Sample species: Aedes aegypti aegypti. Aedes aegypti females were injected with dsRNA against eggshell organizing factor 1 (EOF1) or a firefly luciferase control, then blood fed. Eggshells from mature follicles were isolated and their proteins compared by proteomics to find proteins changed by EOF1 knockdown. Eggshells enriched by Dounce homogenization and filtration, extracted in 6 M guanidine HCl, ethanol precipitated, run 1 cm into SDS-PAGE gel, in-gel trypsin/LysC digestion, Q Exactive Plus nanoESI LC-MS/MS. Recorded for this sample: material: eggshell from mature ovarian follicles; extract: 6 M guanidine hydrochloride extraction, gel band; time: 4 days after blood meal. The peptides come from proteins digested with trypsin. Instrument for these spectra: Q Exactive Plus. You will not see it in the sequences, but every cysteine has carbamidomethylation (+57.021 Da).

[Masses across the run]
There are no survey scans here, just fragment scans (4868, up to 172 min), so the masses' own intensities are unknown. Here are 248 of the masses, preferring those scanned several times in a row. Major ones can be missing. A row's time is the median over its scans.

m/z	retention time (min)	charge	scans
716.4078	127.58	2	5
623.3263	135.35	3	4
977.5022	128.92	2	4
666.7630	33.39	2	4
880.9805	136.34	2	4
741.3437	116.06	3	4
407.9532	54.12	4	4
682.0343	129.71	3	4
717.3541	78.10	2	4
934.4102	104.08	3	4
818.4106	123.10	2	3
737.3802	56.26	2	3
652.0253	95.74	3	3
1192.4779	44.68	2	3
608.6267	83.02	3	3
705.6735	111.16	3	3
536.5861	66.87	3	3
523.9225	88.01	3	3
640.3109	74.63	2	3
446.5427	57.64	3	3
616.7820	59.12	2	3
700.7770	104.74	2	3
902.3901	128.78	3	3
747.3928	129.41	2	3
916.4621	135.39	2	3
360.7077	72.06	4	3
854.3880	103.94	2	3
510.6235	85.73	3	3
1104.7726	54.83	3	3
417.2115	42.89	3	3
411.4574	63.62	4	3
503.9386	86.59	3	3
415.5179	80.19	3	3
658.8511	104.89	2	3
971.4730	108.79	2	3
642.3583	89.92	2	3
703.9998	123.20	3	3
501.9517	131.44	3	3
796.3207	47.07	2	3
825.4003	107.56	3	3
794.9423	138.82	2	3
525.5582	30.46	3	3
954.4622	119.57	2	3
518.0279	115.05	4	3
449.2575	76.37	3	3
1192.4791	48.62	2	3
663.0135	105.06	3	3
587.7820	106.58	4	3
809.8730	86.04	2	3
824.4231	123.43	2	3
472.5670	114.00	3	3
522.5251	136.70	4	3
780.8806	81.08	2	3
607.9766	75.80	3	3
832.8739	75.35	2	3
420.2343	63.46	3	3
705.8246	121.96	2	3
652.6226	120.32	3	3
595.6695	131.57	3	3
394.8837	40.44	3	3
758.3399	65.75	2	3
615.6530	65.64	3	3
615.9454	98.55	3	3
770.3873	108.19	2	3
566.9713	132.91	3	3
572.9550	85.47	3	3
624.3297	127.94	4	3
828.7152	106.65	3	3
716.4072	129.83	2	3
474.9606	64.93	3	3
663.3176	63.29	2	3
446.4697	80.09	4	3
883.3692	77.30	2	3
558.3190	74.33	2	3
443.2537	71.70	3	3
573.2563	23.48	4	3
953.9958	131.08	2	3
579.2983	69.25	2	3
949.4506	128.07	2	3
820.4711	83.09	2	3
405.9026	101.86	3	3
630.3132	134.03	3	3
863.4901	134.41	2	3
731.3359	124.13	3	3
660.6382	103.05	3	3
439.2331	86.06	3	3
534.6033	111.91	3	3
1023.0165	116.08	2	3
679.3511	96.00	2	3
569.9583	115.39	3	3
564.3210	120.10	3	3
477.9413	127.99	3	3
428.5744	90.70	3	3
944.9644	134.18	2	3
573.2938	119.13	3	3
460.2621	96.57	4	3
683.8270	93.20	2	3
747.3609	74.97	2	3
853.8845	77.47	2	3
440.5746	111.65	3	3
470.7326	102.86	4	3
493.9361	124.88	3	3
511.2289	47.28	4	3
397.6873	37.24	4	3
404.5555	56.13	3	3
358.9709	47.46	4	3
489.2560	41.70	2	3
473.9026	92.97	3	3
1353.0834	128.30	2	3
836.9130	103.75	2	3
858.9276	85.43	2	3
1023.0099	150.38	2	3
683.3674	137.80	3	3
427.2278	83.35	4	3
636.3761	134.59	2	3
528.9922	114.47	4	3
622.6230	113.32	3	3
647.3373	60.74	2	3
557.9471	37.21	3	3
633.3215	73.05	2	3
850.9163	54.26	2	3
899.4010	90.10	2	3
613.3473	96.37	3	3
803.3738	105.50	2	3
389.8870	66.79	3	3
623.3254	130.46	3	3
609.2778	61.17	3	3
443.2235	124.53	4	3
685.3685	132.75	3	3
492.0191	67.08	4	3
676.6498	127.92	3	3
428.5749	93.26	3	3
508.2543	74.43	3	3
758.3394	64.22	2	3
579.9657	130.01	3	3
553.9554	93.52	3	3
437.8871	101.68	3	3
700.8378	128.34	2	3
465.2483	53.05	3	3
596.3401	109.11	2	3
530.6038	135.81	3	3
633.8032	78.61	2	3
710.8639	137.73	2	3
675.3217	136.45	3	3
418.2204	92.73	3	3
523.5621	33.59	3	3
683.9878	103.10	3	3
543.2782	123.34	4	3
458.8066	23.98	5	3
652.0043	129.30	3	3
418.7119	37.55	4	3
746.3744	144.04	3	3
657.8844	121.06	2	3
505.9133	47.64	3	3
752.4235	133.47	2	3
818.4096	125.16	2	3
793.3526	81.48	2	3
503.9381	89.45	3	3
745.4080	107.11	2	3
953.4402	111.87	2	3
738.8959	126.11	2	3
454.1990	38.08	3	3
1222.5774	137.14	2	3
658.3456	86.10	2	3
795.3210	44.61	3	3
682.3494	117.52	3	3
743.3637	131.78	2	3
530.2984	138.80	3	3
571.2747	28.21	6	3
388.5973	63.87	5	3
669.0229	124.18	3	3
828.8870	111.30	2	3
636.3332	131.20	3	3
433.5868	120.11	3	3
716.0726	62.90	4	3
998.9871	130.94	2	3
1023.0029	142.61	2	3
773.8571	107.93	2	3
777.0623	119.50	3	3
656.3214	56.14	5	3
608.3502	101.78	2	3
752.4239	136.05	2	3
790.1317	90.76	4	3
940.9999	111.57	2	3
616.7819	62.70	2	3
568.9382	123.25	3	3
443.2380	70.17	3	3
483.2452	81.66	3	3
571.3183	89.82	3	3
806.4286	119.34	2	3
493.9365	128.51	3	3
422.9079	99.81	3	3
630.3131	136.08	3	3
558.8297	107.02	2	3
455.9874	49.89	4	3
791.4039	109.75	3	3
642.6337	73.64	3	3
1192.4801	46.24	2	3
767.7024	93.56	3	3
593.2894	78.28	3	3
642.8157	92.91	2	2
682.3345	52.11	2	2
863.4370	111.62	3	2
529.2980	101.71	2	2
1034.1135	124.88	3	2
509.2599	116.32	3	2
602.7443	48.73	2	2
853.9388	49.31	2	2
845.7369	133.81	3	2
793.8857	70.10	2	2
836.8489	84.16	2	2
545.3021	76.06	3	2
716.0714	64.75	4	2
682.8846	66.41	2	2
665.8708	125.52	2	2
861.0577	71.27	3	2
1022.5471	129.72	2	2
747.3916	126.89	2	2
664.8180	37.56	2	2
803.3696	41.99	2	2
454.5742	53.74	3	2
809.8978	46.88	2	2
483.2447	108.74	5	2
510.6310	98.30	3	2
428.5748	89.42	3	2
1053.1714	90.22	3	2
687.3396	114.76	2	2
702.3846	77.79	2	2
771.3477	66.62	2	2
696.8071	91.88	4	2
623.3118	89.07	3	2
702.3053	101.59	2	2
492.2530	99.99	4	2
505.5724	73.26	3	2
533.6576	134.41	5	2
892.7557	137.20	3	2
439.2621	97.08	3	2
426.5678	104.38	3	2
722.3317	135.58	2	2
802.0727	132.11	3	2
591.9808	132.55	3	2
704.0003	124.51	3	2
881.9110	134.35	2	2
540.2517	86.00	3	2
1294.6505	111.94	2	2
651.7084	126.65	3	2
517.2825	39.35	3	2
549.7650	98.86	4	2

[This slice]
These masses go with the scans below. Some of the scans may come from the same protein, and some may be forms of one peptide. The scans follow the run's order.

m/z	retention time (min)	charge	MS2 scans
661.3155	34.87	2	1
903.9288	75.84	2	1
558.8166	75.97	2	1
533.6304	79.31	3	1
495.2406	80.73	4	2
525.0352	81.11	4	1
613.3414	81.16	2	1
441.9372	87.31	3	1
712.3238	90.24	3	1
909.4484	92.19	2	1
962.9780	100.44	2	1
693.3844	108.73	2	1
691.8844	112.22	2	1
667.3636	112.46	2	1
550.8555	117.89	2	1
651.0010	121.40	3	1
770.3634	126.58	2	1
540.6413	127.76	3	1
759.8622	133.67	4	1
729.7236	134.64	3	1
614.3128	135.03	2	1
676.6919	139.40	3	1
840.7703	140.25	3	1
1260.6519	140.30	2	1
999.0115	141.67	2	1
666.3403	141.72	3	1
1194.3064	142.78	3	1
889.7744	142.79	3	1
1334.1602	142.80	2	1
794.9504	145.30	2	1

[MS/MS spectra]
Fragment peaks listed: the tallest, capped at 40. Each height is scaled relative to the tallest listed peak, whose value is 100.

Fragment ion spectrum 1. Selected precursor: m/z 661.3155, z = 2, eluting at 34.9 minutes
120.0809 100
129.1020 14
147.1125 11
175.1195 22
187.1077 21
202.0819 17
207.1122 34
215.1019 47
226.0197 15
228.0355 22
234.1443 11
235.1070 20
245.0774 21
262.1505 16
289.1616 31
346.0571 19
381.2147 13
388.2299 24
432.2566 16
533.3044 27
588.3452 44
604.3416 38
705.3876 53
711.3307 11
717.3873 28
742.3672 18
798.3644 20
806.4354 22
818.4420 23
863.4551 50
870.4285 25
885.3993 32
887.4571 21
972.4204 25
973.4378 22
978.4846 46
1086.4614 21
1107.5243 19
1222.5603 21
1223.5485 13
What it could be:
#1 VDEDGTTATAVSR, 99%
Protein: Serpin domain-containing protein (5565795, A0A903VC69)
Explained peaks: {"175.1195": "y1", "262.1505": "y2", "432.2566": "y4", "533.3044": "y5", "604.3416": "y6", "705.3876": "y7", "806.4354": "y8", "863.4551": "y9", "978.4846": "y10", "1107.5243": "y11", "1222.5603": "y12", "215.1019": "b2", "187.1077": "a2"}

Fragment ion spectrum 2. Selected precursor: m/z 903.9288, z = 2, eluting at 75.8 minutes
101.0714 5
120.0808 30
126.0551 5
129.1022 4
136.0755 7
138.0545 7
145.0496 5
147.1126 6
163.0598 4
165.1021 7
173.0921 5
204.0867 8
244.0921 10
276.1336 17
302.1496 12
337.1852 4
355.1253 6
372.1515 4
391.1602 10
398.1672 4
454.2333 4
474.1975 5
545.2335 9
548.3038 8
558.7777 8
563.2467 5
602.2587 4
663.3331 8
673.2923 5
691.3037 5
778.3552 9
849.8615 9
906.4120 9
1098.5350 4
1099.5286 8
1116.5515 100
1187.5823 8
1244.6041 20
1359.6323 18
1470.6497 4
What it could be:
#1 ATFQDGAPLQDDTNSVK, 99%
Protein: CD109 antigen (5570819, A0A6I8THN6)
Explained peaks: {"147.1126": "y1", "548.3038": "y5", "663.3331": "y6", "778.3552": "y7", "906.4120": "y8", "1116.5515": "y10", "558.7777": "y10²⁺", "1187.5823": "y11", "1244.6041": "y12", "1359.6323": "y13", "173.0921": "b2", "563.2467": "b5", "691.3037": "b7", "129.1022": "y1-H2O", "1098.5350": "y10-H2O", "1099.5286": "y10-NH3", "1470.6497": "y14-NH3", "302.1496": "b3-H2O", "545.2335": "b5-H2O", "602.2587": "b6-H2O", "673.2923": "b7-H2O", "244.0921": "internal QD", "276.1336": "internal FQ", "372.1515": "internal QDGA", "391.1602": "internal FQD", "101.0714": "imm. Q", "120.0808": "imm. F"}

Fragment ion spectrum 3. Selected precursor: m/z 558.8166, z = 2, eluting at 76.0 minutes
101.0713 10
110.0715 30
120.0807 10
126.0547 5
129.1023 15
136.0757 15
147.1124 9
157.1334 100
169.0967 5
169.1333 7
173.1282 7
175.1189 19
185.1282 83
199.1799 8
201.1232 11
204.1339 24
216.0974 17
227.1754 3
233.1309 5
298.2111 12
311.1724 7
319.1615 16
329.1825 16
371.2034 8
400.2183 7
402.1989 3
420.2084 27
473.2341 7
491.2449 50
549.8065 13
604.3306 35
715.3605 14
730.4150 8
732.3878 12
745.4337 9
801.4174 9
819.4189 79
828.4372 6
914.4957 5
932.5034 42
What it could be:
#1 ALLSQIATDGK, 99%
Protein: ATP synthase subunit alpha (AaeL_AAEL012175, Q16MX1)
Explained peaks: {"147.1124": "y1", "204.1339": "y2", "319.1615": "y3", "420.2084": "y4", "491.2449": "y5", "604.3306": "y6", "732.3878": "y7", "819.4189": "y8", "932.5034": "y9", "185.1282": "b2", "298.2111": "b3", "129.1023": "y1-H2O", "402.1989": "y4-H2O", "473.2341": "y5-H2O", "715.3605": "y7-NH3", "914.4957": "y9-H2O", "157.1334": "a2", "549.8065": "precursor-H2O²⁺", "173.1282": "internal LS-CO", "199.1799": "internal LL-CO", "201.1232": "internal LS", "216.0974": "internal SQ", "227.1754": "internal LL", "311.1724": "internal LSQ-H2O", "329.1825": "internal LSQ", "400.2183": "internal SQIA", "101.0713": "imm. Q"}

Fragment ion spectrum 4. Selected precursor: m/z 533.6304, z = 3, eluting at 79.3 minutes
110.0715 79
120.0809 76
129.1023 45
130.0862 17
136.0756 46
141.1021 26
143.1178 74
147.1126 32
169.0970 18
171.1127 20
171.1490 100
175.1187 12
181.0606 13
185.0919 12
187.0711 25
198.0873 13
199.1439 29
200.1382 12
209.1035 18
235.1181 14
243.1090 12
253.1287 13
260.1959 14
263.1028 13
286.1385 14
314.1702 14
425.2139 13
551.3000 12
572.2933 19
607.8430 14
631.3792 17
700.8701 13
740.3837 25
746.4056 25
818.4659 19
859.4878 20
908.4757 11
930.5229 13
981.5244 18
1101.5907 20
What it could be:
#1 VVDALGNAIDGKGEIK, 99%
Protein: ATP synthase subunit alpha (AaeL_AAEL012175, Q16MX1)
Explained peaks: {"147.1126": "y1", "260.1959": "y2", "631.3792": "y6", "746.4056": "y7", "859.4878": "y8", "930.5229": "y9", "1101.5907": "y11", "551.3000": "y11²⁺", "607.8430": "y12²⁺", "700.8701": "y14²⁺", "199.1439": "b2", "314.1702": "b3", "740.3837": "b8", "129.1023": "y1-H2O", "130.0862": "y1-NH3", "171.1490": "a2", "243.1090": "internal GNA", "286.1385": "internal VDA"}

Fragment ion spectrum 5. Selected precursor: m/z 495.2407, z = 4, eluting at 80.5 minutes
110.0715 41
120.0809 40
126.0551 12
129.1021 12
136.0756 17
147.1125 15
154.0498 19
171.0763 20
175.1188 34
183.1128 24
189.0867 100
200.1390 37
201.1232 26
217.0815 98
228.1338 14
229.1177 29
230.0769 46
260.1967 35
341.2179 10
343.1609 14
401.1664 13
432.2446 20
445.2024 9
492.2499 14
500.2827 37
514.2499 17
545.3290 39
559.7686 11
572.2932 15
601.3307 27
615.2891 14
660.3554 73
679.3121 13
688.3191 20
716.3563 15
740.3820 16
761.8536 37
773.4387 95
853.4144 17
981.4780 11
What it could be:
#1 LDNLFEQHQHDTPLDR, 99%
Protein: AAEL007003-PA (AaeL_AAEL007003, Q173T2)
Explained peaks: {"175.1188": "y1", "500.2827": "y4", "601.3307": "y5", "716.3563": "y6", "853.4144": "y7", "981.4780": "y8", "559.7686": "y9²⁺", "688.3191": "y11²⁺", "761.8536": "y12²⁺", "229.1177": "b2", "343.1609": "b3", "615.2891": "y10-NH3²⁺", "679.3121": "y11-H2O²⁺", "201.1232": "a2", "110.0715": "imm. H", "120.0809": "imm. F"}

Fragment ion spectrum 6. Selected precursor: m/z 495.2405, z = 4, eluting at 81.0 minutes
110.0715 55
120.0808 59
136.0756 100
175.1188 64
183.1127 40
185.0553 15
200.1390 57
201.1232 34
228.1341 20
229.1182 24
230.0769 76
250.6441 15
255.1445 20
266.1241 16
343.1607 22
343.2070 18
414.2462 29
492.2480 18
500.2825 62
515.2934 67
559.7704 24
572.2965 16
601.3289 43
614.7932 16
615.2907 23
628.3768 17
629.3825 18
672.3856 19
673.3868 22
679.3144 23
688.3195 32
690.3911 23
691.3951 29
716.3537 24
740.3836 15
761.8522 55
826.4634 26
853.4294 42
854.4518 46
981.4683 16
Same precursor as scan 5. The peaks in common include scan 5's y1, y4, y5, y6, y8, y9²⁺, y11²⁺ and y12²⁺.
What it could be:
#1 LDNLFEQHQHDTPLDR, 99%
Protein: AAEL007003-PA (AaeL_AAEL007003, Q173T2)
Explained peaks: {"175.1188": "y1", "500.2825": "y4", "250.6441": "y4²⁺", "601.3289": "y5", "716.3537": "y6", "981.4683": "y8", "559.7704": "y9²⁺", "688.3195": "y11²⁺", "761.8522": "y12²⁺", "229.1182": "b2", "343.1607": "b3", "614.7932": "y10-H2O²⁺", "615.2907": "y10-NH3²⁺", "679.3144": "y11-H2O²⁺", "201.1232": "a2", "200.1390": "internal NL-CO", "228.1341": "internal NL", "230.0769": "internal DN", "266.1241": "internal QH", "110.0715": "imm. H", "120.0808": "imm. F"}
Probably mixed in: RVLYASYITAAPR, 3+, precursor 494.28. Ions: y3 343.2070, y4 414.2462, y5 515.2934, y6 628.3768, b6 690.3911

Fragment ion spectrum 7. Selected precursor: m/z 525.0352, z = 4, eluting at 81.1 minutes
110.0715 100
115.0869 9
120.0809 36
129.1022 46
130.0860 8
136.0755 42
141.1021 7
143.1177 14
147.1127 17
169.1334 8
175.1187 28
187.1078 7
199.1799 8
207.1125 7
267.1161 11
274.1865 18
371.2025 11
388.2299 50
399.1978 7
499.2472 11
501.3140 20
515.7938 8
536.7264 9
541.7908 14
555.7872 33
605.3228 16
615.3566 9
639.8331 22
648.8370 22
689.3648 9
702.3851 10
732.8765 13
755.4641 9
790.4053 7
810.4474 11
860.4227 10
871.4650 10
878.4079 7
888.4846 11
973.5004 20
What it could be:
#1 LLRPNSEYHVSVSNLNVR, 99%
Protein: CD109 antigen (5570819, A0A6I8THN6)
Explained peaks: {"175.1187": "y1", "274.1865": "y2", "388.2299": "y3", "501.3140": "y4", "615.3566": "y5", "702.3851": "y6", "888.4846": "y8", "810.4474": "b7", "973.5004": "b8", "555.7872": "b9²⁺", "605.3228": "b10²⁺", "648.8370": "b11²⁺", "371.2025": "y3-NH3", "871.4650": "y8-NH3", "639.8331": "b11-H2O²⁺", "689.3648": "b12-H2O²⁺", "732.8765": "b13-H2O²⁺", "199.1799": "a2", "187.1078": "internal VS", "110.0715": "imm. H", "136.0755": "imm. Y"}

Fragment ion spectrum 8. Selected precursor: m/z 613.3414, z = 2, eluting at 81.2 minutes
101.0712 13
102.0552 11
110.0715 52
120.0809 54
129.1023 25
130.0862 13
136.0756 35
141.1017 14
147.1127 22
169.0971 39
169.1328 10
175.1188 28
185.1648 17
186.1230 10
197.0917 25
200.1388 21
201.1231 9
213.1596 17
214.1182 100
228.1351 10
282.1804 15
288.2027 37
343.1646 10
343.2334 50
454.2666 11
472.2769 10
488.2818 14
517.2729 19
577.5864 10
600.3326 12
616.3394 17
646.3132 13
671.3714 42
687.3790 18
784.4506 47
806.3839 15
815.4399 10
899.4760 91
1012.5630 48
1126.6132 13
What it could be:
#1 VNIDLAQEPVK, 99%
Protein: 5-formyltetrahydrofolate cyclo-ligase (5580074, A0A6I8T510)
Explained peaks: {"147.1127": "y1", "343.2334": "y3", "472.2769": "y4", "600.3326": "y5", "671.3714": "y6", "784.4506": "y7", "899.4760": "y8", "1012.5630": "y9", "1126.6132": "y10", "214.1182": "b2", "129.1023": "y1-H2O", "130.0862": "y1-NH3", "454.2666": "y4-H2O", "197.0917": "b2-NH3", "186.1230": "a2", "200.1388": "internal NI-CO", "228.1351": "internal NI", "101.0712": "imm. Q", "102.0552": "imm. E"}

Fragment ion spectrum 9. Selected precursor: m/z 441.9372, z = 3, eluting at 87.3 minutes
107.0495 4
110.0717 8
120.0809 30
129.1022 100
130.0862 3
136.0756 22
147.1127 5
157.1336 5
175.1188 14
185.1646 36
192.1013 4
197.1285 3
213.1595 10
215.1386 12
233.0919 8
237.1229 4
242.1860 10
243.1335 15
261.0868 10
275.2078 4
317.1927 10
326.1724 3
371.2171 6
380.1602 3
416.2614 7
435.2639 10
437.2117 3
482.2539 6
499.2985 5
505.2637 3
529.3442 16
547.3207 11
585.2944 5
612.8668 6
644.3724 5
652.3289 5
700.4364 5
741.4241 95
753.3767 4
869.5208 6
What it could be:
#1 VLELKPDLVAAR, 99%
Protein: AAEL000807-PA (AaeL_AAEL000807, Q17N59)
Explained peaks: {"175.1188": "y1", "317.1927": "y3", "416.2614": "y4", "529.3442": "y5", "644.3724": "y6", "741.4241": "y7", "371.2171": "y7²⁺", "869.5208": "y8", "435.2639": "y8²⁺", "612.8668": "y11²⁺", "213.1595": "b2", "547.3207": "y10-H2O²⁺", "185.1646": "a2", "215.1386": "internal LE-CO", "242.1860": "internal LK", "243.1335": "internal LE", "326.1724": "internal PDL"}

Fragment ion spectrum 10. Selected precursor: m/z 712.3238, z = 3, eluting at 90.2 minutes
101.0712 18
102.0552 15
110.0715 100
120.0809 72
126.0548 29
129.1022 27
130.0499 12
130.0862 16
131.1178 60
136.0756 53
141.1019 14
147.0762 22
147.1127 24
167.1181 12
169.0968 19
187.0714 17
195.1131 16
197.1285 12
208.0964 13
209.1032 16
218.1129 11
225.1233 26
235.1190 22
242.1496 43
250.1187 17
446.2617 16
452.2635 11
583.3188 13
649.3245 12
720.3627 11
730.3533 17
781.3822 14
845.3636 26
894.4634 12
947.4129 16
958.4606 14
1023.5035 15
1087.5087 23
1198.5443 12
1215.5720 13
What it could be:
#1 LQGEEDTFQEIDM[+15.9949]HGIEK, 90%
Protein: 5-formyltetrahydrofolate cyclo-ligase (5580074, A0A6I8T510)
Explained peaks: {"147.1127": "y1", "446.2617": "y4", "583.3188": "y5", "730.3533": "y6", "958.4606": "y8", "1087.5087": "y9", "1215.5720": "y10", "947.4129": "y16²⁺", "242.1496": "b2", "845.3636": "b14²⁺", "129.1022": "y1-H2O", "130.0862": "y1-NH3", "781.3822": "y7-CH4SO", "894.4634": "y8-CH4SO", "1023.5035": "y9-CH4SO", "1198.5443": "y10-NH3", "225.1233": "b2-NH3", "187.0714": "internal GE", "101.0712": "imm. Q", "102.0552": "imm. E", "110.0715": "imm. H", "120.0809": "imm. F"}

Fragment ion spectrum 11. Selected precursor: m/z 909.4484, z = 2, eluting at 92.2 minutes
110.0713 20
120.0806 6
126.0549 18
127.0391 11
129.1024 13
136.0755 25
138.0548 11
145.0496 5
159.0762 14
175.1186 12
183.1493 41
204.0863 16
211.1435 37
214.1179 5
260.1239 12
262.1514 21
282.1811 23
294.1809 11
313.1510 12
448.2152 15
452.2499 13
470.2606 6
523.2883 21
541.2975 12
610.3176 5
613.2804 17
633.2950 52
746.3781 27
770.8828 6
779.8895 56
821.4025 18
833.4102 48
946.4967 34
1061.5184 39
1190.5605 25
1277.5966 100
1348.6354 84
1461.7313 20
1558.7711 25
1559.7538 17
What it could be:
#1 TGTPLASEDLSLGQGESR, 99%
Protein: CD109 antigen (5570819, A0A6I8THN6)
Explained peaks: {"175.1186": "y1", "262.1514": "y2", "448.2152": "y4", "633.2950": "y6", "746.3781": "y7", "833.4102": "y8", "946.4967": "y9", "1061.5184": "y10", "1190.5605": "y11", "1277.5966": "y12", "1348.6354": "y13", "1558.7711": "y15", "779.8895": "y15²⁺", "159.0762": "b2", "260.1239": "b3", "470.2606": "b5", "541.2975": "b6", "770.8828": "y15-H2O²⁺", "821.4025": "y16-H2O²⁺", "452.2499": "b5-H2O", "523.2883": "b6-H2O", "610.3176": "b7-H2O", "183.1493": "internal PL-CO", "211.1435": "internal PL", "282.1811": "internal PLA", "613.2804": "internal PLASED"}

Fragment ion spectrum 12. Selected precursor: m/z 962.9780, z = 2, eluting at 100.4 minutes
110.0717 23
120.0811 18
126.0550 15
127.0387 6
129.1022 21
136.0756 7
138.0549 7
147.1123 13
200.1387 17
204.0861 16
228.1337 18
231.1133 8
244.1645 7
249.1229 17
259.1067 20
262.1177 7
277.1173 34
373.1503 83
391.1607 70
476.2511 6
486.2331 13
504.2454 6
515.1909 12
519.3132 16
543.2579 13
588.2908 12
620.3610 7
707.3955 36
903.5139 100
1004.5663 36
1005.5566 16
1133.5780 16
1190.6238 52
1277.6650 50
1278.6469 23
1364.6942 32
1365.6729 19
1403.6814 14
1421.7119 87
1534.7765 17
What it could be:
#1 EFNLGSSGETPVSTSTAIK, 99%
Protein: AAEL010809-PA (AaeL_AAEL010809, A0A1S4FRP7)
Explained peaks: {"147.1123": "y1", "519.3132": "y5", "620.3610": "y6", "707.3955": "y7", "903.5139": "y9", "1004.5663": "y10", "1190.6238": "y12", "1277.6650": "y13", "1364.6942": "y14", "1421.7119": "y15", "1534.7765": "y16", "277.1173": "b2", "391.1607": "b3", "504.2454": "b4", "129.1022": "y1-H2O", "1403.6814": "y15-H2O", "259.1067": "b2-H2O", "373.1503": "b3-H2O", "486.2331": "b4-H2O", "543.2579": "b5-H2O", "249.1229": "a2", "476.2511": "a4", "200.1387": "internal NL-CO", "228.1337": "internal NL", "262.1177": "internal FN", "120.0811": "imm. F"}

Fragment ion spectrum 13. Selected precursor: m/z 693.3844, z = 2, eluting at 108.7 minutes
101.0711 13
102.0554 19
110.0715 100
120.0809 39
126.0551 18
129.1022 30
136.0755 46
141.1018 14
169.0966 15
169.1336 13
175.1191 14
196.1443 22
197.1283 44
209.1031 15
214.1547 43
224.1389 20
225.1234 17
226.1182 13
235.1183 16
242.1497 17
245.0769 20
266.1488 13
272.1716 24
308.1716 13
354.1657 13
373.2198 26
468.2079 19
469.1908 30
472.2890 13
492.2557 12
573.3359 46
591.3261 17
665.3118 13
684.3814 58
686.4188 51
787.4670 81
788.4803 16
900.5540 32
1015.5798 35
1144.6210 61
What it could be:
#1 QLEDLTLTVTPR, 99%
Protein: 5-formyltetrahydrofolate cyclo-ligase (5580074, A0A6I8T510)
Explained peaks: {"175.1191": "y1", "272.1716": "y2", "373.2198": "y3", "472.2890": "y4", "573.3359": "y5", "686.4188": "y6", "787.4670": "y7", "900.5540": "y8", "1015.5798": "y9", "1144.6210": "y10", "242.1497": "b2", "224.1389": "b2-H2O", "225.1234": "b2-NH3", "354.1657": "b3-NH3", "468.2079": "b4-H2O", "469.1908": "b4-NH3", "101.0711": "a1", "214.1547": "a2", "684.3814": "precursor-H2O²⁺", "245.0769": "internal ED", "102.0554": "imm. E"}

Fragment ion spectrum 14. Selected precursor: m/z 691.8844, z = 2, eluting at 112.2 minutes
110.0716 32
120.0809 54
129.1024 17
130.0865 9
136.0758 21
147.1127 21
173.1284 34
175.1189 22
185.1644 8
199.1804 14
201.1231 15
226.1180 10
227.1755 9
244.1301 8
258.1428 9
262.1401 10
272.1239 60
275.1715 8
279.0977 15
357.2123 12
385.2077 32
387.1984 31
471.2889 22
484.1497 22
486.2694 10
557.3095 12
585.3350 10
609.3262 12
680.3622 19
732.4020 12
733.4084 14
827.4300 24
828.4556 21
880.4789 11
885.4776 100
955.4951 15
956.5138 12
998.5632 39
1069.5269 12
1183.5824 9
What it could be:
#1 GDVLIGGTIAVPDR, 99%
Protein: CD109 antigen (5570819, A0A6I8THN6)
Explained peaks: {"175.1189": "y1", "387.1984": "y3", "486.2694": "y4", "557.3095": "y5", "828.4556": "y8", "885.4776": "y9", "998.5632": "y10", "272.1239": "b3", "385.2077": "b4", "244.1301": "a3", "357.2123": "a4", "199.1804": "internal LI-CO", "227.1755": "internal LI"}

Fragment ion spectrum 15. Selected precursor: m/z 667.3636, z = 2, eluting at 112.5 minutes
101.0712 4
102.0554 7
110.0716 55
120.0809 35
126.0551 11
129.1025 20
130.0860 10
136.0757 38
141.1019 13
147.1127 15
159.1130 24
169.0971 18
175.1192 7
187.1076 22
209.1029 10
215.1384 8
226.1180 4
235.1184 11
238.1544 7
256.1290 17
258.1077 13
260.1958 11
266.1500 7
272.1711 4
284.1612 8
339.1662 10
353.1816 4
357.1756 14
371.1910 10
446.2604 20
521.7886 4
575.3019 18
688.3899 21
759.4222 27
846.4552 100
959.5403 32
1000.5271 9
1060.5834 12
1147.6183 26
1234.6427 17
What it could be:
#1 VSSTLSALEGELK, 99%
Protein: arginine kinase (5571596, A0A6I8THM1)
Explained peaks: {"147.1127": "y1", "260.1958": "y2", "446.2604": "y4", "688.3899": "y6", "846.4552": "y8", "959.5403": "y9", "1060.5834": "y10", "1147.6183": "y11", "1234.6427": "y12", "187.1076": "b2", "575.3019": "b6", "759.4222": "b8", "129.1025": "y1-H2O", "130.0860": "y1-NH3", "521.7886": "y10-H2O²⁺", "169.0971": "b2-H2O", "256.1290": "b3-H2O", "357.1756": "b4-H2O", "159.1130": "a2", "215.1384": "internal TL", "371.1910": "internal ALEG", "102.0554": "imm. E"}

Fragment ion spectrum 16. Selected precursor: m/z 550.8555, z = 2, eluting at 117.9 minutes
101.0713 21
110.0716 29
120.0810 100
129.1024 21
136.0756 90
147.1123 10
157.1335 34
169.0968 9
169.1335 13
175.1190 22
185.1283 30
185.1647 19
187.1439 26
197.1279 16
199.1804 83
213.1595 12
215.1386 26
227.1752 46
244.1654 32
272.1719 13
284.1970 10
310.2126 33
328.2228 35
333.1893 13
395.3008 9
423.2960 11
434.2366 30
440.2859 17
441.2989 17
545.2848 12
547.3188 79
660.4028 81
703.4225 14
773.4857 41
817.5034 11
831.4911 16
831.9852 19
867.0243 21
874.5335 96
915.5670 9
What it could be:
#1 LLTLIITGTR, 99%
Protein: Annexin (AaeL_AAEL005417, A0A1S4FAS8)
Explained peaks: {"175.1190": "y1", "333.1893": "y3", "434.2366": "y4", "547.3188": "y5", "660.4028": "y6", "773.4857": "y7", "874.5335": "y8", "227.1752": "b2", "328.2228": "b3", "310.2126": "b3-H2O", "423.2960": "b4-H2O", "199.1804": "a2", "187.1439": "internal LT-CO", "197.1279": "internal LT-H2O", "215.1386": "internal LT"}

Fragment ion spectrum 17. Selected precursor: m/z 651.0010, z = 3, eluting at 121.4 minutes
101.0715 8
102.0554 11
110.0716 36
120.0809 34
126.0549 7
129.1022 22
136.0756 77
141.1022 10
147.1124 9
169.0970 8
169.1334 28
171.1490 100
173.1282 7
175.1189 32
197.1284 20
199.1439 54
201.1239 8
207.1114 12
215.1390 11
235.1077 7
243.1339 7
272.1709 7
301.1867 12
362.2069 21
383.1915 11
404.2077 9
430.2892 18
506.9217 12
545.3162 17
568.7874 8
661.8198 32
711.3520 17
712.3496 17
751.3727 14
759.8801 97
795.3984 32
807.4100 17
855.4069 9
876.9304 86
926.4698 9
What it could be:
#1 VVYAPVGELTDFDDVRR, 99%
Protein: AAEL002978-PA (AaeL_AAEL002978, Q17GL0)
Explained peaks: {"175.1189": "y1", "430.2892": "y3", "545.3162": "y4", "807.4100": "y6", "404.2077": "y6²⁺", "568.7874": "y9²⁺", "661.8198": "y11²⁺", "711.3520": "y12²⁺", "759.8801": "y13²⁺", "795.3984": "y14²⁺", "876.9304": "y15²⁺", "926.4698": "y16²⁺", "199.1439": "b2", "362.2069": "b3", "751.3727": "y13-NH3²⁺", "171.1490": "a2", "141.1022": "internal AP-CO", "169.0970": "internal AP", "169.1334": "internal PV-CO", "197.1284": "internal PV", "207.1114": "internal YA-CO", "215.1390": "internal LT", "235.1077": "internal YA", "243.1339": "internal EL", "383.1915": "internal PVGE", "102.0554": "imm. E", "120.0809": "imm. F", "136.0756": "imm. Y"}

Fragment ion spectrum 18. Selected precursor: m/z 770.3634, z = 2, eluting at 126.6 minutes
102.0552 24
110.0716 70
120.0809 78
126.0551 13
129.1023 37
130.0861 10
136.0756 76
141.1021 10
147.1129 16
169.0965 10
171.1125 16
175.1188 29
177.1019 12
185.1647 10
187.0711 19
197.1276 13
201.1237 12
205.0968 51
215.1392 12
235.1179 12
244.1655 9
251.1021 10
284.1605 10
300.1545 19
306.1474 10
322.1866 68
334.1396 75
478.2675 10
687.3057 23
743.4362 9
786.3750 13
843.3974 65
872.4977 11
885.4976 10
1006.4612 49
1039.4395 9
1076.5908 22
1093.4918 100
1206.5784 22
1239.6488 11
What it could be:
#1 FGEISYGVYSDFR, 90%
Protein: Serpin domain-containing protein (5565795, A0A903VC69)
Explained peaks: {"175.1188": "y1", "322.1866": "y2", "687.3057": "y5", "786.3750": "y6", "843.3974": "y7", "1006.4612": "y8", "1093.4918": "y9", "1206.5784": "y10", "205.0968": "b2", "334.1396": "b3", "177.1019": "a2", "306.1474": "a3", "187.0711": "internal GE", "201.1237": "internal IS", "251.1021": "internal SY", "300.1545": "internal GEI", "102.0552": "imm. E", "120.0809": "imm. F", "136.0756": "imm. Y"}

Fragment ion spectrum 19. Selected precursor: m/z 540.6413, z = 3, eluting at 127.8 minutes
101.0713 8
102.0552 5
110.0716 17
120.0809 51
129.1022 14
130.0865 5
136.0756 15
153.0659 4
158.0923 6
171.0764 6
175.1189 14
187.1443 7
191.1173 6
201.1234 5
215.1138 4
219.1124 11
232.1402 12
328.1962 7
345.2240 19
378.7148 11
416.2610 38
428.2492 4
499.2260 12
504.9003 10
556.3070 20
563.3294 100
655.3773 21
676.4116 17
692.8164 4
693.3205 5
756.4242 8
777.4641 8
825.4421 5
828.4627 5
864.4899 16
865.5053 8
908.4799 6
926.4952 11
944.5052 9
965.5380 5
What it could be:
#1 KDIAQVTSTIFALGR, 99%
Protein: Transgelin (AaeL_AAEL006872, A0A1S4FEU1)
Explained peaks: {"175.1189": "y1", "232.1402": "y2", "345.2240": "y3", "416.2610": "y4", "563.3294": "y5", "676.4116": "y6", "777.4641": "y7", "864.4899": "y8", "965.5380": "y9", "428.2492": "b4", "556.3070": "b5", "655.3773": "b6", "328.1962": "b6²⁺", "756.4242": "b7", "378.7148": "b7²⁺", "944.5052": "b9", "158.0923": "y1-NH3", "215.1138": "y2-NH3", "825.4421": "b8-H2O", "926.4952": "b9-H2O", "191.1173": "internal FA-CO", "201.1234": "internal VT", "219.1124": "internal FA", "101.0713": "imm. Q", "120.0809": "imm. F"}

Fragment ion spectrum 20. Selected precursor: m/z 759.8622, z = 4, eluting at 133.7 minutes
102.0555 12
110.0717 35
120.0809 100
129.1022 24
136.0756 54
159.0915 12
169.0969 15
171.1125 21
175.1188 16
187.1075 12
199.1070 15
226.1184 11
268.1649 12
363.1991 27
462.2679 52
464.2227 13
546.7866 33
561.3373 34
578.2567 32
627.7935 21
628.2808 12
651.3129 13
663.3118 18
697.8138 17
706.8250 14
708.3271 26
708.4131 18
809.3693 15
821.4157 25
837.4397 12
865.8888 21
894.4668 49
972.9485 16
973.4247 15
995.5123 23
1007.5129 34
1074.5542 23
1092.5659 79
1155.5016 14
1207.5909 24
What it could be:
#1 TDKHPAADFGDVASFGNVDPTGEFVVSTR, 99%
Protein: arginine kinase (5571596, A0A6I8THM1)
Explained peaks: {"175.1188": "y1", "363.1991": "y3", "462.2679": "y4", "561.3373": "y5", "708.4131": "y6", "837.4397": "y7", "894.4668": "y8", "995.5123": "y9", "1092.5659": "y10", "546.7866": "y10²⁺", "1207.5909": "y11", "1155.5016": "b11", "578.2567": "b11²⁺", "627.7935": "b12²⁺", "663.3118": "b13²⁺", "706.8250": "b14²⁺", "865.8888": "b17²⁺", "972.9485": "b19²⁺", "1074.5542": "y10-H2O", "464.2227": "b4-H2O", "697.8138": "b14-H2O²⁺", "169.0969": "internal PA", "171.1125": "internal VA", "187.1075": "internal VS", "199.1070": "internal PT", "102.0555": "imm. E", "110.0717": "imm. H", "120.0809": "imm. F"}

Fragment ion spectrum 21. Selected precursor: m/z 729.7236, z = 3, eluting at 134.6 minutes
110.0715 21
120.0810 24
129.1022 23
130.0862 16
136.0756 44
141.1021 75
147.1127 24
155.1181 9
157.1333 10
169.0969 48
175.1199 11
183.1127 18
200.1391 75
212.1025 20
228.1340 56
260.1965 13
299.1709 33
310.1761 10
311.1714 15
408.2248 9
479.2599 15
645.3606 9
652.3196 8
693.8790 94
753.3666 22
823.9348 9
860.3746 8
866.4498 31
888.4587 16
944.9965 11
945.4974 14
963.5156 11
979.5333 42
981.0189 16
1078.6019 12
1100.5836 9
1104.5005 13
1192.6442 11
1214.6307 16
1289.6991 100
What it could be:
#1 NLAIEATFINHNFSQQVLK, 99%
Protein: Eukaryotic translation initiation factor 3 subunit D (eIF3-S7, Q16UF8)
Explained peaks: {"147.1127": "y1", "260.1965": "y2", "963.5156": "y8", "1100.5836": "y9", "1214.6307": "y10", "823.9348": "y14²⁺", "888.4587": "y15²⁺", "944.9965": "y16²⁺", "228.1340": "b2", "299.1709": "b3", "129.1022": "y1-H2O", "130.0862": "y1-NH3", "200.1391": "a2", "110.0715": "imm. H", "120.0810": "imm. F", "945.4974": "y16²⁺+i"}

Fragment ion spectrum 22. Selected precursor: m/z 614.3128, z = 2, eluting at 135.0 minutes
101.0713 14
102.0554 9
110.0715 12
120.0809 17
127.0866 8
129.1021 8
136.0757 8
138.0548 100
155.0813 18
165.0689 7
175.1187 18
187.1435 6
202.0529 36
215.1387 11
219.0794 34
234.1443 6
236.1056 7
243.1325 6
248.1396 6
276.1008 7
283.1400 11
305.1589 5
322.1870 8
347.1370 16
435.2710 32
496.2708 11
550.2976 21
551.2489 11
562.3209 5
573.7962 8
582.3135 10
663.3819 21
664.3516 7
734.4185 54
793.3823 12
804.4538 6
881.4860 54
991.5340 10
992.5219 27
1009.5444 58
What it could be:
#1 AM[+15.9949]QFALDLFR, 99%
Protein: Serpin domain-containing protein (5565795, A0A903VC69)
Explained peaks: {"175.1187": "y1", "322.1870": "y2", "435.2710": "y3", "550.2976": "y4", "663.3819": "y5", "734.4185": "y6", "881.4860": "y7", "1009.5444": "y8", "219.0794": "b2", "347.1370": "b3", "305.1589": "y2-NH3", "991.5340": "y8-H2O", "992.5219": "y8-NH3", "496.2708": "y8-H2O²⁺", "155.0813": "b2-CH4SO", "283.1400": "b3-CH4SO", "582.3135": "precursor-CH4SO²⁺", "276.1008": "internal M[+15.9949]Q", "101.0713": "imm. Q", "120.0809": "imm. F"}

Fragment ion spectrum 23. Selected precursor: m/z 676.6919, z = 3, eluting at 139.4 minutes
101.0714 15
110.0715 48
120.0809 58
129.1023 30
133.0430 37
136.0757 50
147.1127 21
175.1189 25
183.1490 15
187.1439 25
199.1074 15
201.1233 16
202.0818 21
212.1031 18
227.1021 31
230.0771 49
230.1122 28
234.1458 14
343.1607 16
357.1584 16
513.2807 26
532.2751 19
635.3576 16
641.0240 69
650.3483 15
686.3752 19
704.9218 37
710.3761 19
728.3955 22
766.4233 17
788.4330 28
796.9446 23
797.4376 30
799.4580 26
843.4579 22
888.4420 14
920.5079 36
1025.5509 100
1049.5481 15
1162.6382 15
What it could be:
#1 NDISVLSHLEPLYGTLEK, 90%
Protein: AAEL008137-PA (AaeL_AAEL008137, A0A1S4FIK4)
Explained peaks: {"147.1127": "y1", "710.3761": "y6", "920.5079": "y8", "1049.5481": "y9", "1162.6382": "y10", "650.3483": "y11²⁺", "843.4579": "y15²⁺", "230.0771": "b2", "343.1607": "b3", "129.1023": "y1-H2O", "202.0818": "a2", "532.2751": "internal PLYGT", "110.0715": "imm. H", "136.0757": "imm. Y"}

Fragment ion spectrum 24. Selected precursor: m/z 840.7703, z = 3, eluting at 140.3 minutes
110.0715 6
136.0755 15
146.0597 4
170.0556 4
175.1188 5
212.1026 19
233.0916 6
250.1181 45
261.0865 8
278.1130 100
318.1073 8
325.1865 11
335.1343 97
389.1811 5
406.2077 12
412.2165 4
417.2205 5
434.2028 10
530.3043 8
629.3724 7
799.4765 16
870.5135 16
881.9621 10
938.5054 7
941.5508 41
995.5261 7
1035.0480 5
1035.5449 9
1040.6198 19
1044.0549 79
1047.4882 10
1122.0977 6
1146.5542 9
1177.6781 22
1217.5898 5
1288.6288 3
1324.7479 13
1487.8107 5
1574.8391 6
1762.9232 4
What it could be:
#1 NYGVPNLSTSYFHVAAGLVLNQR, 99%
Protein: Uncharacterized protein (5567939, A0A6I8TCV0)
Explained peaks: {"175.1188": "y1", "417.2205": "y3", "530.3043": "y4", "629.3724": "y5", "799.4765": "y7", "870.5135": "y8", "941.5508": "y9", "1040.6198": "y10", "1177.6781": "y11", "1324.7479": "y12", "1487.8107": "y13", "1574.8391": "y14", "1762.9232": "y16", "881.9621": "y16²⁺", "938.5054": "y17²⁺", "995.5261": "y18²⁺", "1044.0549": "y19²⁺", "1122.0977": "y21²⁺", "278.1130": "b2", "335.1343": "b3", "434.2028": "b4", "1035.0480": "y19-H2O²⁺", "1035.5449": "y19-NH3²⁺", "261.0865": "b2-NH3", "318.1073": "b3-NH3", "250.1181": "a2", "406.2077": "a4", "212.1026": "internal PN", "325.1865": "internal PNL", "412.2165": "internal PNLS", "110.0715": "imm. H", "136.0755": "imm. Y"}

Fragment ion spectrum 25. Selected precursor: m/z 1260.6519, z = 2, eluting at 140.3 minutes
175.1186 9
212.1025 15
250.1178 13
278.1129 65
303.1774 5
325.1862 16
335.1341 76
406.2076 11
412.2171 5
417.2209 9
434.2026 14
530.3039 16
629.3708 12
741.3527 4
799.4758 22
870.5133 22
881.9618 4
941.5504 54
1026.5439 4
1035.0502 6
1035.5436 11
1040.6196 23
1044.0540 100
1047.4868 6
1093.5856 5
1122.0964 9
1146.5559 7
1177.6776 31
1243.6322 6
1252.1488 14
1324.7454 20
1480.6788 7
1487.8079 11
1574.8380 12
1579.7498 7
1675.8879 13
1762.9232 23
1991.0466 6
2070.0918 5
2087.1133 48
Same neutral mass as scan 24, in a different charge state and at about the same time. Recurring here: that scan's y11, y12, y13, y14, y16, y16²⁺, y19²⁺ and y21²⁺.
What it could be:
#1 NYGVPNLSTSYFHVAAGLVLNQR, 99%
Protein: Uncharacterized protein (5567939, A0A6I8TCV0)
Explained peaks: {"175.1186": "y1", "303.1774": "y2", "417.2209": "y3", "530.3039": "y4", "629.3708": "y5", "799.4758": "y7", "870.5133": "y8", "941.5504": "y9", "1040.6196": "y10", "1177.6776": "y11", "1324.7454": "y12", "1487.8079": "y13", "1574.8380": "y14", "1675.8879": "y15", "1762.9232": "y16", "881.9618": "y16²⁺", "2087.1133": "y19", "1044.0540": "y19²⁺", "1093.5856": "y20²⁺", "1122.0964": "y21²⁺", "278.1129": "b2", "335.1341": "b3", "434.2026": "b4", "1480.6788": "b13", "1579.7498": "b14", "1035.0502": "y19-H2O²⁺", "1035.5436": "y19-NH3²⁺", "741.3527": "b7-NH3", "250.1178": "a2", "406.2076": "a4", "212.1025": "internal PN", "325.1862": "internal PNL", "412.2171": "internal PNLS"}

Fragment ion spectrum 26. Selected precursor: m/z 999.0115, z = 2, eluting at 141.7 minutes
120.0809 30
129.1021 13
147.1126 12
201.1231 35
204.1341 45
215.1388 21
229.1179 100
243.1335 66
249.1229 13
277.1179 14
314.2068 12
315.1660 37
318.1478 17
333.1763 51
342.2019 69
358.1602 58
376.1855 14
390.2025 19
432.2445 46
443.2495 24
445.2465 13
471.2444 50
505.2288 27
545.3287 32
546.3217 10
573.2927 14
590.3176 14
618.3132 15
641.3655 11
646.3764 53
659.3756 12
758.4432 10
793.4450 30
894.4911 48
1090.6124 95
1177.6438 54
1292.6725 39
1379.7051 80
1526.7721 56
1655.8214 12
What it could be:
#1 LDLEFSDSPVTFTLVEGK, 99%
Protein: Nucleoplasmin core domain-containing protein (5578927, Q0IG01)
Explained peaks: {"147.1126": "y1", "204.1341": "y2", "333.1763": "y3", "432.2445": "y4", "545.3287": "y5", "646.3764": "y6", "793.4450": "y7", "894.4911": "y8", "1090.6124": "y10", "1177.6438": "y11", "1292.6725": "y12", "1379.7051": "y13", "1526.7721": "y14", "1655.8214": "y15", "229.1179": "b2", "342.2019": "b3", "471.2444": "b4", "618.3132": "b5", "129.1021": "y1-H2O", "315.1660": "y3-H2O", "201.1231": "a2", "314.2068": "a3", "443.2495": "a4", "590.3176": "a5", "215.1388": "internal TL", "243.1335": "internal LE", "249.1229": "internal TF", "277.1179": "internal EF", "358.1602": "internal DLE", "390.2025": "internal LEF", "445.2465": "internal PVTF", "505.2288": "internal DLEF", "659.3756": "internal PVTFTL", "120.0809": "imm. F"}

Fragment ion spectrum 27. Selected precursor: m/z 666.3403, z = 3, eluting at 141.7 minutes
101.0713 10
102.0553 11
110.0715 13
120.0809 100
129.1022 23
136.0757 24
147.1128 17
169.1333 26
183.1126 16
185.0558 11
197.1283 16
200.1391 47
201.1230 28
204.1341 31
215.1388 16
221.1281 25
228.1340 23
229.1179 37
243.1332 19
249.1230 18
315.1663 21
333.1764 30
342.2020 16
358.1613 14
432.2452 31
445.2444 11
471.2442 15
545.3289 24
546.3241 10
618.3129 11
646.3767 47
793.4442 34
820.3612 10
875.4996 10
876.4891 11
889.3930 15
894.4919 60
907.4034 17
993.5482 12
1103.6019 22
The same neutral mass as scan 26, in a different charge state and at about the same time. The peaks in common include that scan's y1, y2, y3, y4, y5, y6, y7 and y8.
What it could be:
#1 LDLEFSDSPVTFTLVEGK, 99%
Protein: Nucleoplasmin core domain-containing protein (5578927, Q0IG01)
Explained peaks: {"147.1128": "y1", "204.1341": "y2", "333.1764": "y3", "432.2452": "y4", "545.3289": "y5", "646.3767": "y6", "793.4442": "y7", "894.4919": "y8", "229.1179": "b2", "342.2020": "b3", "471.2442": "b4", "618.3129": "b5", "907.4034": "b8", "129.1022": "y1-H2O", "315.1663": "y3-H2O", "876.4891": "y8-H2O", "889.3930": "b8-H2O", "201.1230": "a2", "169.1333": "internal PV-CO", "197.1283": "internal PV", "215.1388": "internal TL", "221.1281": "internal TF-CO", "243.1332": "internal LE", "249.1230": "internal TF", "358.1613": "internal DLE", "445.2444": "internal PVTF", "102.0553": "imm. E", "120.0809": "imm. F"}

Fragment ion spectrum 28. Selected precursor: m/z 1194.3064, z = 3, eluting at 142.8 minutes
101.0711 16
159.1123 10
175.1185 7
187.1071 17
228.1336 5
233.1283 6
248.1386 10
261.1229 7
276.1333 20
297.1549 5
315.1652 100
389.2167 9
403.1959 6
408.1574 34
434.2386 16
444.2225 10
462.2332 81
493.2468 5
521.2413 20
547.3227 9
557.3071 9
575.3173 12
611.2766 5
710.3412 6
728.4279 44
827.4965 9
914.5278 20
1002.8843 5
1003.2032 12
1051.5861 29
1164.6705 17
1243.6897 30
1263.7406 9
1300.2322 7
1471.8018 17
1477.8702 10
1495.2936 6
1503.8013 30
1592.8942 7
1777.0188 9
What it could be:
#1 SVQFIPYM[+15.9949]LPQEQQVALDTLVIHSVPLETLR, 99%
Protein: AAEL001487-PA (AaeL_AAEL001487, Q17L36)
Explained peaks: {"175.1185": "y1", "728.4279": "y6", "827.4965": "y7", "914.5278": "y8", "1051.5861": "y9", "1164.6705": "y10", "1263.7406": "y11", "1477.8702": "y13", "1592.8942": "y14", "1777.0188": "y16", "1243.6897": "y22²⁺", "1300.2322": "y23²⁺", "1503.8013": "y26²⁺", "187.1071": "b2", "315.1652": "b3", "462.2332": "b4", "575.3173": "b5", "1471.8018": "y26-CH4SO²⁺", "1495.2936": "y26-NH3²⁺", "297.1549": "b3-H2O", "444.2225": "b4-H2O", "557.3071": "b5-H2O", "159.1123": "a2", "434.2386": "a4", "547.3227": "a5", "228.1336": "internal VQ", "233.1283": "internal PY-CO", "248.1386": "internal QF-CO", "261.1229": "internal PY", "276.1333": "internal QF", "389.2167": "internal QFI", "408.1574": "internal PYM[+15.9949]", "521.2413": "internal IPYM[+15.9949]", "611.2766": "internal PQEQQ", "710.3412": "internal PQEQQV", "101.0711": "imm. Q"}

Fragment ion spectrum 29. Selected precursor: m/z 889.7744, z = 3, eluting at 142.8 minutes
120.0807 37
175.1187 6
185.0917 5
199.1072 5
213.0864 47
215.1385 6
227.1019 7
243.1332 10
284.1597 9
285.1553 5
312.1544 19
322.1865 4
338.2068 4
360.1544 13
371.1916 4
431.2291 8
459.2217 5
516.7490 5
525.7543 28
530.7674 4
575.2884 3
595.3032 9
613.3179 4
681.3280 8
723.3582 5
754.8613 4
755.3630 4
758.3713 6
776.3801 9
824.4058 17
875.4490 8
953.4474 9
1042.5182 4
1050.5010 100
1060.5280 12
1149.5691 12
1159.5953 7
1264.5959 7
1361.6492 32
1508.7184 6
What it could be:
#1 ELLEQYVQGVFPDVPETQCLFR, 99%
Protein: Uncharacterized protein (5567939, A0A6I8TCV0)
Explained peaks: {"175.1187": "y1", "322.1865": "y2", "595.3032": "y4", "723.3582": "y5", "824.4058": "y6", "953.4474": "y7", "1050.5010": "y8", "525.7543": "y8²⁺", "1149.5691": "y9", "575.2884": "y9²⁺", "1264.5959": "y10", "1361.6492": "y11", "681.3280": "y11²⁺", "1508.7184": "y12", "754.8613": "y12²⁺", "243.1332": "b2", "613.3179": "b5", "776.3801": "b6", "875.4490": "b7", "1060.5280": "b9", "1159.5953": "b10", "516.7490": "y8-H2O²⁺", "338.2068": "b3-H2O", "758.3713": "b6-H2O", "1042.5182": "b9-H2O", "215.1385": "a2", "185.0917": "internal PD-CO", "199.1072": "internal PE-CO", "213.0864": "internal PD", "227.1019": "internal PE", "285.1553": "internal VQG", "312.1544": "internal PDV", "360.1544": "internal FPD", "371.1916": "internal LEQ", "459.2217": "internal VFPD", "120.0807": "imm. F", "755.3630": "y12²⁺+i"}

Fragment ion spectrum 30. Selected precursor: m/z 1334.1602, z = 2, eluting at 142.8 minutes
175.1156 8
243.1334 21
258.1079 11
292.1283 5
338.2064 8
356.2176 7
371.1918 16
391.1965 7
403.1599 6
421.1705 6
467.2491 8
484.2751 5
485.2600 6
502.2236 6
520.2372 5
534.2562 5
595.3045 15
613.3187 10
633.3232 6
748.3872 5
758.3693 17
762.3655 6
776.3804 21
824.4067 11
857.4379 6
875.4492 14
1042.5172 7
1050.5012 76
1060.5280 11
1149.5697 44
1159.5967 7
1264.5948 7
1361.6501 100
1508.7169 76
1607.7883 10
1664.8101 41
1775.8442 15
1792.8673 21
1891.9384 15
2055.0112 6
The same neutral mass as scan 29, at another charge and at about the same time. Shared peaks include that scan's b10, y4, y6, y8, y9, y10, y11 and y12.
What it could be:
#1 ELLEQYVQGVFPDVPETQCLFR, 99%
Protein: Uncharacterized protein (5567939, A0A6I8TCV0)
Explained peaks: {"595.3045": "y4", "824.4067": "y6", "1050.5012": "y8", "1149.5697": "y9", "1264.5948": "y10", "1361.6501": "y11", "1508.7169": "y12", "1607.7883": "y13", "1664.8101": "y14", "1792.8673": "y15", "1891.9384": "y16", "2055.0112": "y17", "243.1334": "b2", "356.2176": "b3", "485.2600": "b4", "613.3187": "b5", "776.3804": "b6", "875.4492": "b7", "1060.5280": "b9", "1159.5967": "b10", "1775.8442": "y15-NH3", "338.2064": "b3-H2O", "467.2491": "b4-H2O", "758.3693": "b6-H2O", "857.4379": "b7-H2O", "1042.5172": "b9-H2O", "748.3872": "a6", "258.1079": "internal EQ", "292.1283": "internal QY", "371.1918": "internal LEQ", "391.1965": "internal QYV", "403.1599": "internal EQY-H2O", "421.1705": "internal EQY", "484.2751": "internal LLEQ", "520.2372": "internal EQYV", "534.2562": "internal LEQY"}

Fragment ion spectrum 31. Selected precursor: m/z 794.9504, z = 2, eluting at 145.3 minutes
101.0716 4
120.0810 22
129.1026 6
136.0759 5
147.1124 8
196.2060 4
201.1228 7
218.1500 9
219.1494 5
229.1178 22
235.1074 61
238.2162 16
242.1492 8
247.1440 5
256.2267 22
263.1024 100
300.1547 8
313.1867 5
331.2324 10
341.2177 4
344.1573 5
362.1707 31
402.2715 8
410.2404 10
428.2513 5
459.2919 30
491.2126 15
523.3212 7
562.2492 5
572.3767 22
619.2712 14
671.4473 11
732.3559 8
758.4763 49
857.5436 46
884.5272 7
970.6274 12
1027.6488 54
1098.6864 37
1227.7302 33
What it could be:
#1 DFVEAGLVSVLGALAK, 99%
Protein: AAEL002978-PA (AaeL_AAEL002978, Q17GL0)
Explained peaks: {"147.1124": "y1", "218.1500": "y2", "331.2324": "y3", "402.2715": "y4", "459.2919": "y5", "572.3767": "y6", "671.4473": "y7", "758.4763": "y8", "857.5436": "y9", "970.6274": "y10", "1027.6488": "y11", "1098.6864": "y12", "1227.7302": "y13", "263.1024": "b2", "362.1707": "b3", "491.2126": "b4", "562.2492": "b5", "619.2712": "b6", "732.3559": "b7", "129.1026": "y1-H2O", "201.1228": "y2-NH3", "344.1573": "b3-H2O", "235.1074": "a2", "219.1494": "internal FV-CO", "229.1178": "internal VE", "242.1492": "internal AGL", "247.1440": "internal FV", "300.1547": "internal VEA", "313.1867": "internal GALA", "341.2177": "internal AGLV", "120.0810": "imm. F"}

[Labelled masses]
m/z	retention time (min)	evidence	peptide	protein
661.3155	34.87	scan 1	VDEDGTTATAVSR	Serpin domain-containing protein (A0A903VC69)
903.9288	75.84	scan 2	ATFQDGAPLQDDTNSVK	CD109 antigen (A0A6I8THN6)
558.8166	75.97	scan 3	ALLSQIATDGK	ATP synthase subunit alpha (Q16MX1)
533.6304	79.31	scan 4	VVDALGNAIDGKGEIK	ATP synthase subunit alpha (Q16MX1)
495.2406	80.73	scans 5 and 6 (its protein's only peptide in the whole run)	LDNLFEQHQHDTPLDR	AAEL007003-PA (Q173T2) (rests on one peptide)
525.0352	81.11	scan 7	LLRPNSEYHVSVSNLNVR	CD109 antigen (A0A6I8THN6)
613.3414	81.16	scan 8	VNIDLAQEPVK	5-formyltetrahydrofolate cyclo-ligase (A0A6I8T510)
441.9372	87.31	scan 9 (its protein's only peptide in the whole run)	VLELKPDLVAAR	AAEL000807-PA (Q17N59) (rests on one peptide)
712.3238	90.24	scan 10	LQGEEDTFQEIDM[+15.9949]HGIEK	5-formyltetrahydrofolate cyclo-ligase (A0A6I8T510)
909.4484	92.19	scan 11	TGTPLASEDLSLGQGESR	CD109 antigen (A0A6I8THN6)
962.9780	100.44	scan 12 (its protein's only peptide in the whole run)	EFNLGSSGETPVSTSTAIK	AAEL010809-PA (A0A1S4FRP7) (rests on one peptide)
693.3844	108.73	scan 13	QLEDLTLTVTPR	5-formyltetrahydrofolate cyclo-ligase (A0A6I8T510)
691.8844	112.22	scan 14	GDVLIGGTIAVPDR	CD109 antigen (A0A6I8THN6)
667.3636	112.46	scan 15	VSSTLSALEGELK	arginine kinase (A0A6I8THM1)
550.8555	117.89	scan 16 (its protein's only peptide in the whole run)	LLTLIITGTR	Annexin (A0A1S4FAS8) (rests on one peptide)
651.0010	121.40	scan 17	VVYAPVGELTDFDDVRR	AAEL002978-PA (Q17GL0)
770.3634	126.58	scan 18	FGEISYGVYSDFR	Serpin domain-containing protein (A0A903VC69)
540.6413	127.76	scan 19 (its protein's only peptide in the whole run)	KDIAQVTSTIFALGR	Transgelin (A0A1S4FEU1) (rests on one peptide)
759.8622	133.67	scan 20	TDKHPAADFGDVASFGNVDPTGEFVVSTR	arginine kinase (A0A6I8THM1)
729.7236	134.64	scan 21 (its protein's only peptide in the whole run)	NLAIEATFINHNFSQQVLK	eIF3-S7 (rests on one peptide)
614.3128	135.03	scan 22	AM[+15.9949]QFALDLFR	Serpin domain-containing protein (A0A903VC69)
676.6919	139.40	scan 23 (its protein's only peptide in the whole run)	NDISVLSHLEPLYGTLEK	AAEL008137-PA (A0A1S4FIK4) (rests on one peptide)
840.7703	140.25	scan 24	NYGVPNLSTSYFHVAAGLVLNQR	Uncharacterized protein (A0A6I8TCV0)
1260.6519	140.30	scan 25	NYGVPNLSTSYFHVAAGLVLNQR	Uncharacterized protein (A0A6I8TCV0)
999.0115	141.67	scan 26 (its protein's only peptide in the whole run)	LDLEFSDSPVTFTLVEGK	Nucleoplasmin core domain-containing protein (Q0IG01) (rests on one peptide)
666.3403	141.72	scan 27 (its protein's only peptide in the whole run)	LDLEFSDSPVTFTLVEGK	Nucleoplasmin core domain-containing protein (Q0IG01) (rests on one peptide)
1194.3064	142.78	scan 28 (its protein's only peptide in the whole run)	SVQFIPYM[+15.9949]LPQEQQVALDTLVIHSVPLETLR	AAEL001487-PA (Q17L36) (rests on one peptide)
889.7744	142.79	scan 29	ELLEQYVQGVFPDVPETQCLFR	Uncharacterized protein (A0A6I8TCV0)
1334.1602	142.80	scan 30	ELLEQYVQGVFPDVPETQCLFR	Uncharacterized protein (A0A6I8TCV0)
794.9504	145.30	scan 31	DFVEAGLVSVLGALAK	AAEL002978-PA (Q17GL0)

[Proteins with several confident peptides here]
- Scans 1, 18 and 22: 3 peptides of Serpin domain-containing protein (5565795, A0A903VC69). These scans cover residues 121-130, 317-329 and 440-452 of its 507 residues.
- Scans 2, 7, 11 and 14: 4 peptides of CD109 antigen (5570819, A0A6I8THN6). These scans cover residues 38-55, 69-86, 365-381 and 482-495 of its 1484 residues.
- Scans 3 and 4: 2 peptides of ATP synthase subunit alpha (AaeL_AAEL012175, Q16MX1). These scans cover residues 148-163 and 519-529 of its 551 residues.
- Scans 8, 10 and 13: 3 peptides of 5-formyltetrahydrofolate cyclo-ligase (5580074, A0A6I8T510). These scans cover residues 84-94, 138-155 and 480-491 of its 541 residues.
- Scans 15 and 20: 2 peptides of arginine kinase (5571596, A0A6I8THM1). These scans cover residues 352-380 and 408-420 of its 612 residues.
- Scans 17 and 31: 2 peptides of AAEL002978-PA (AaeL_AAEL002978, Q17GL0). These scans cover residues 72-88 and 117-132 of its 516 residues.
- Scans 24, 25, 29 and 30: 2 peptides of Uncharacterized protein (5567939, A0A6I8TCV0). These scans cover residues 181-202 and 266-288 of its 336 residues.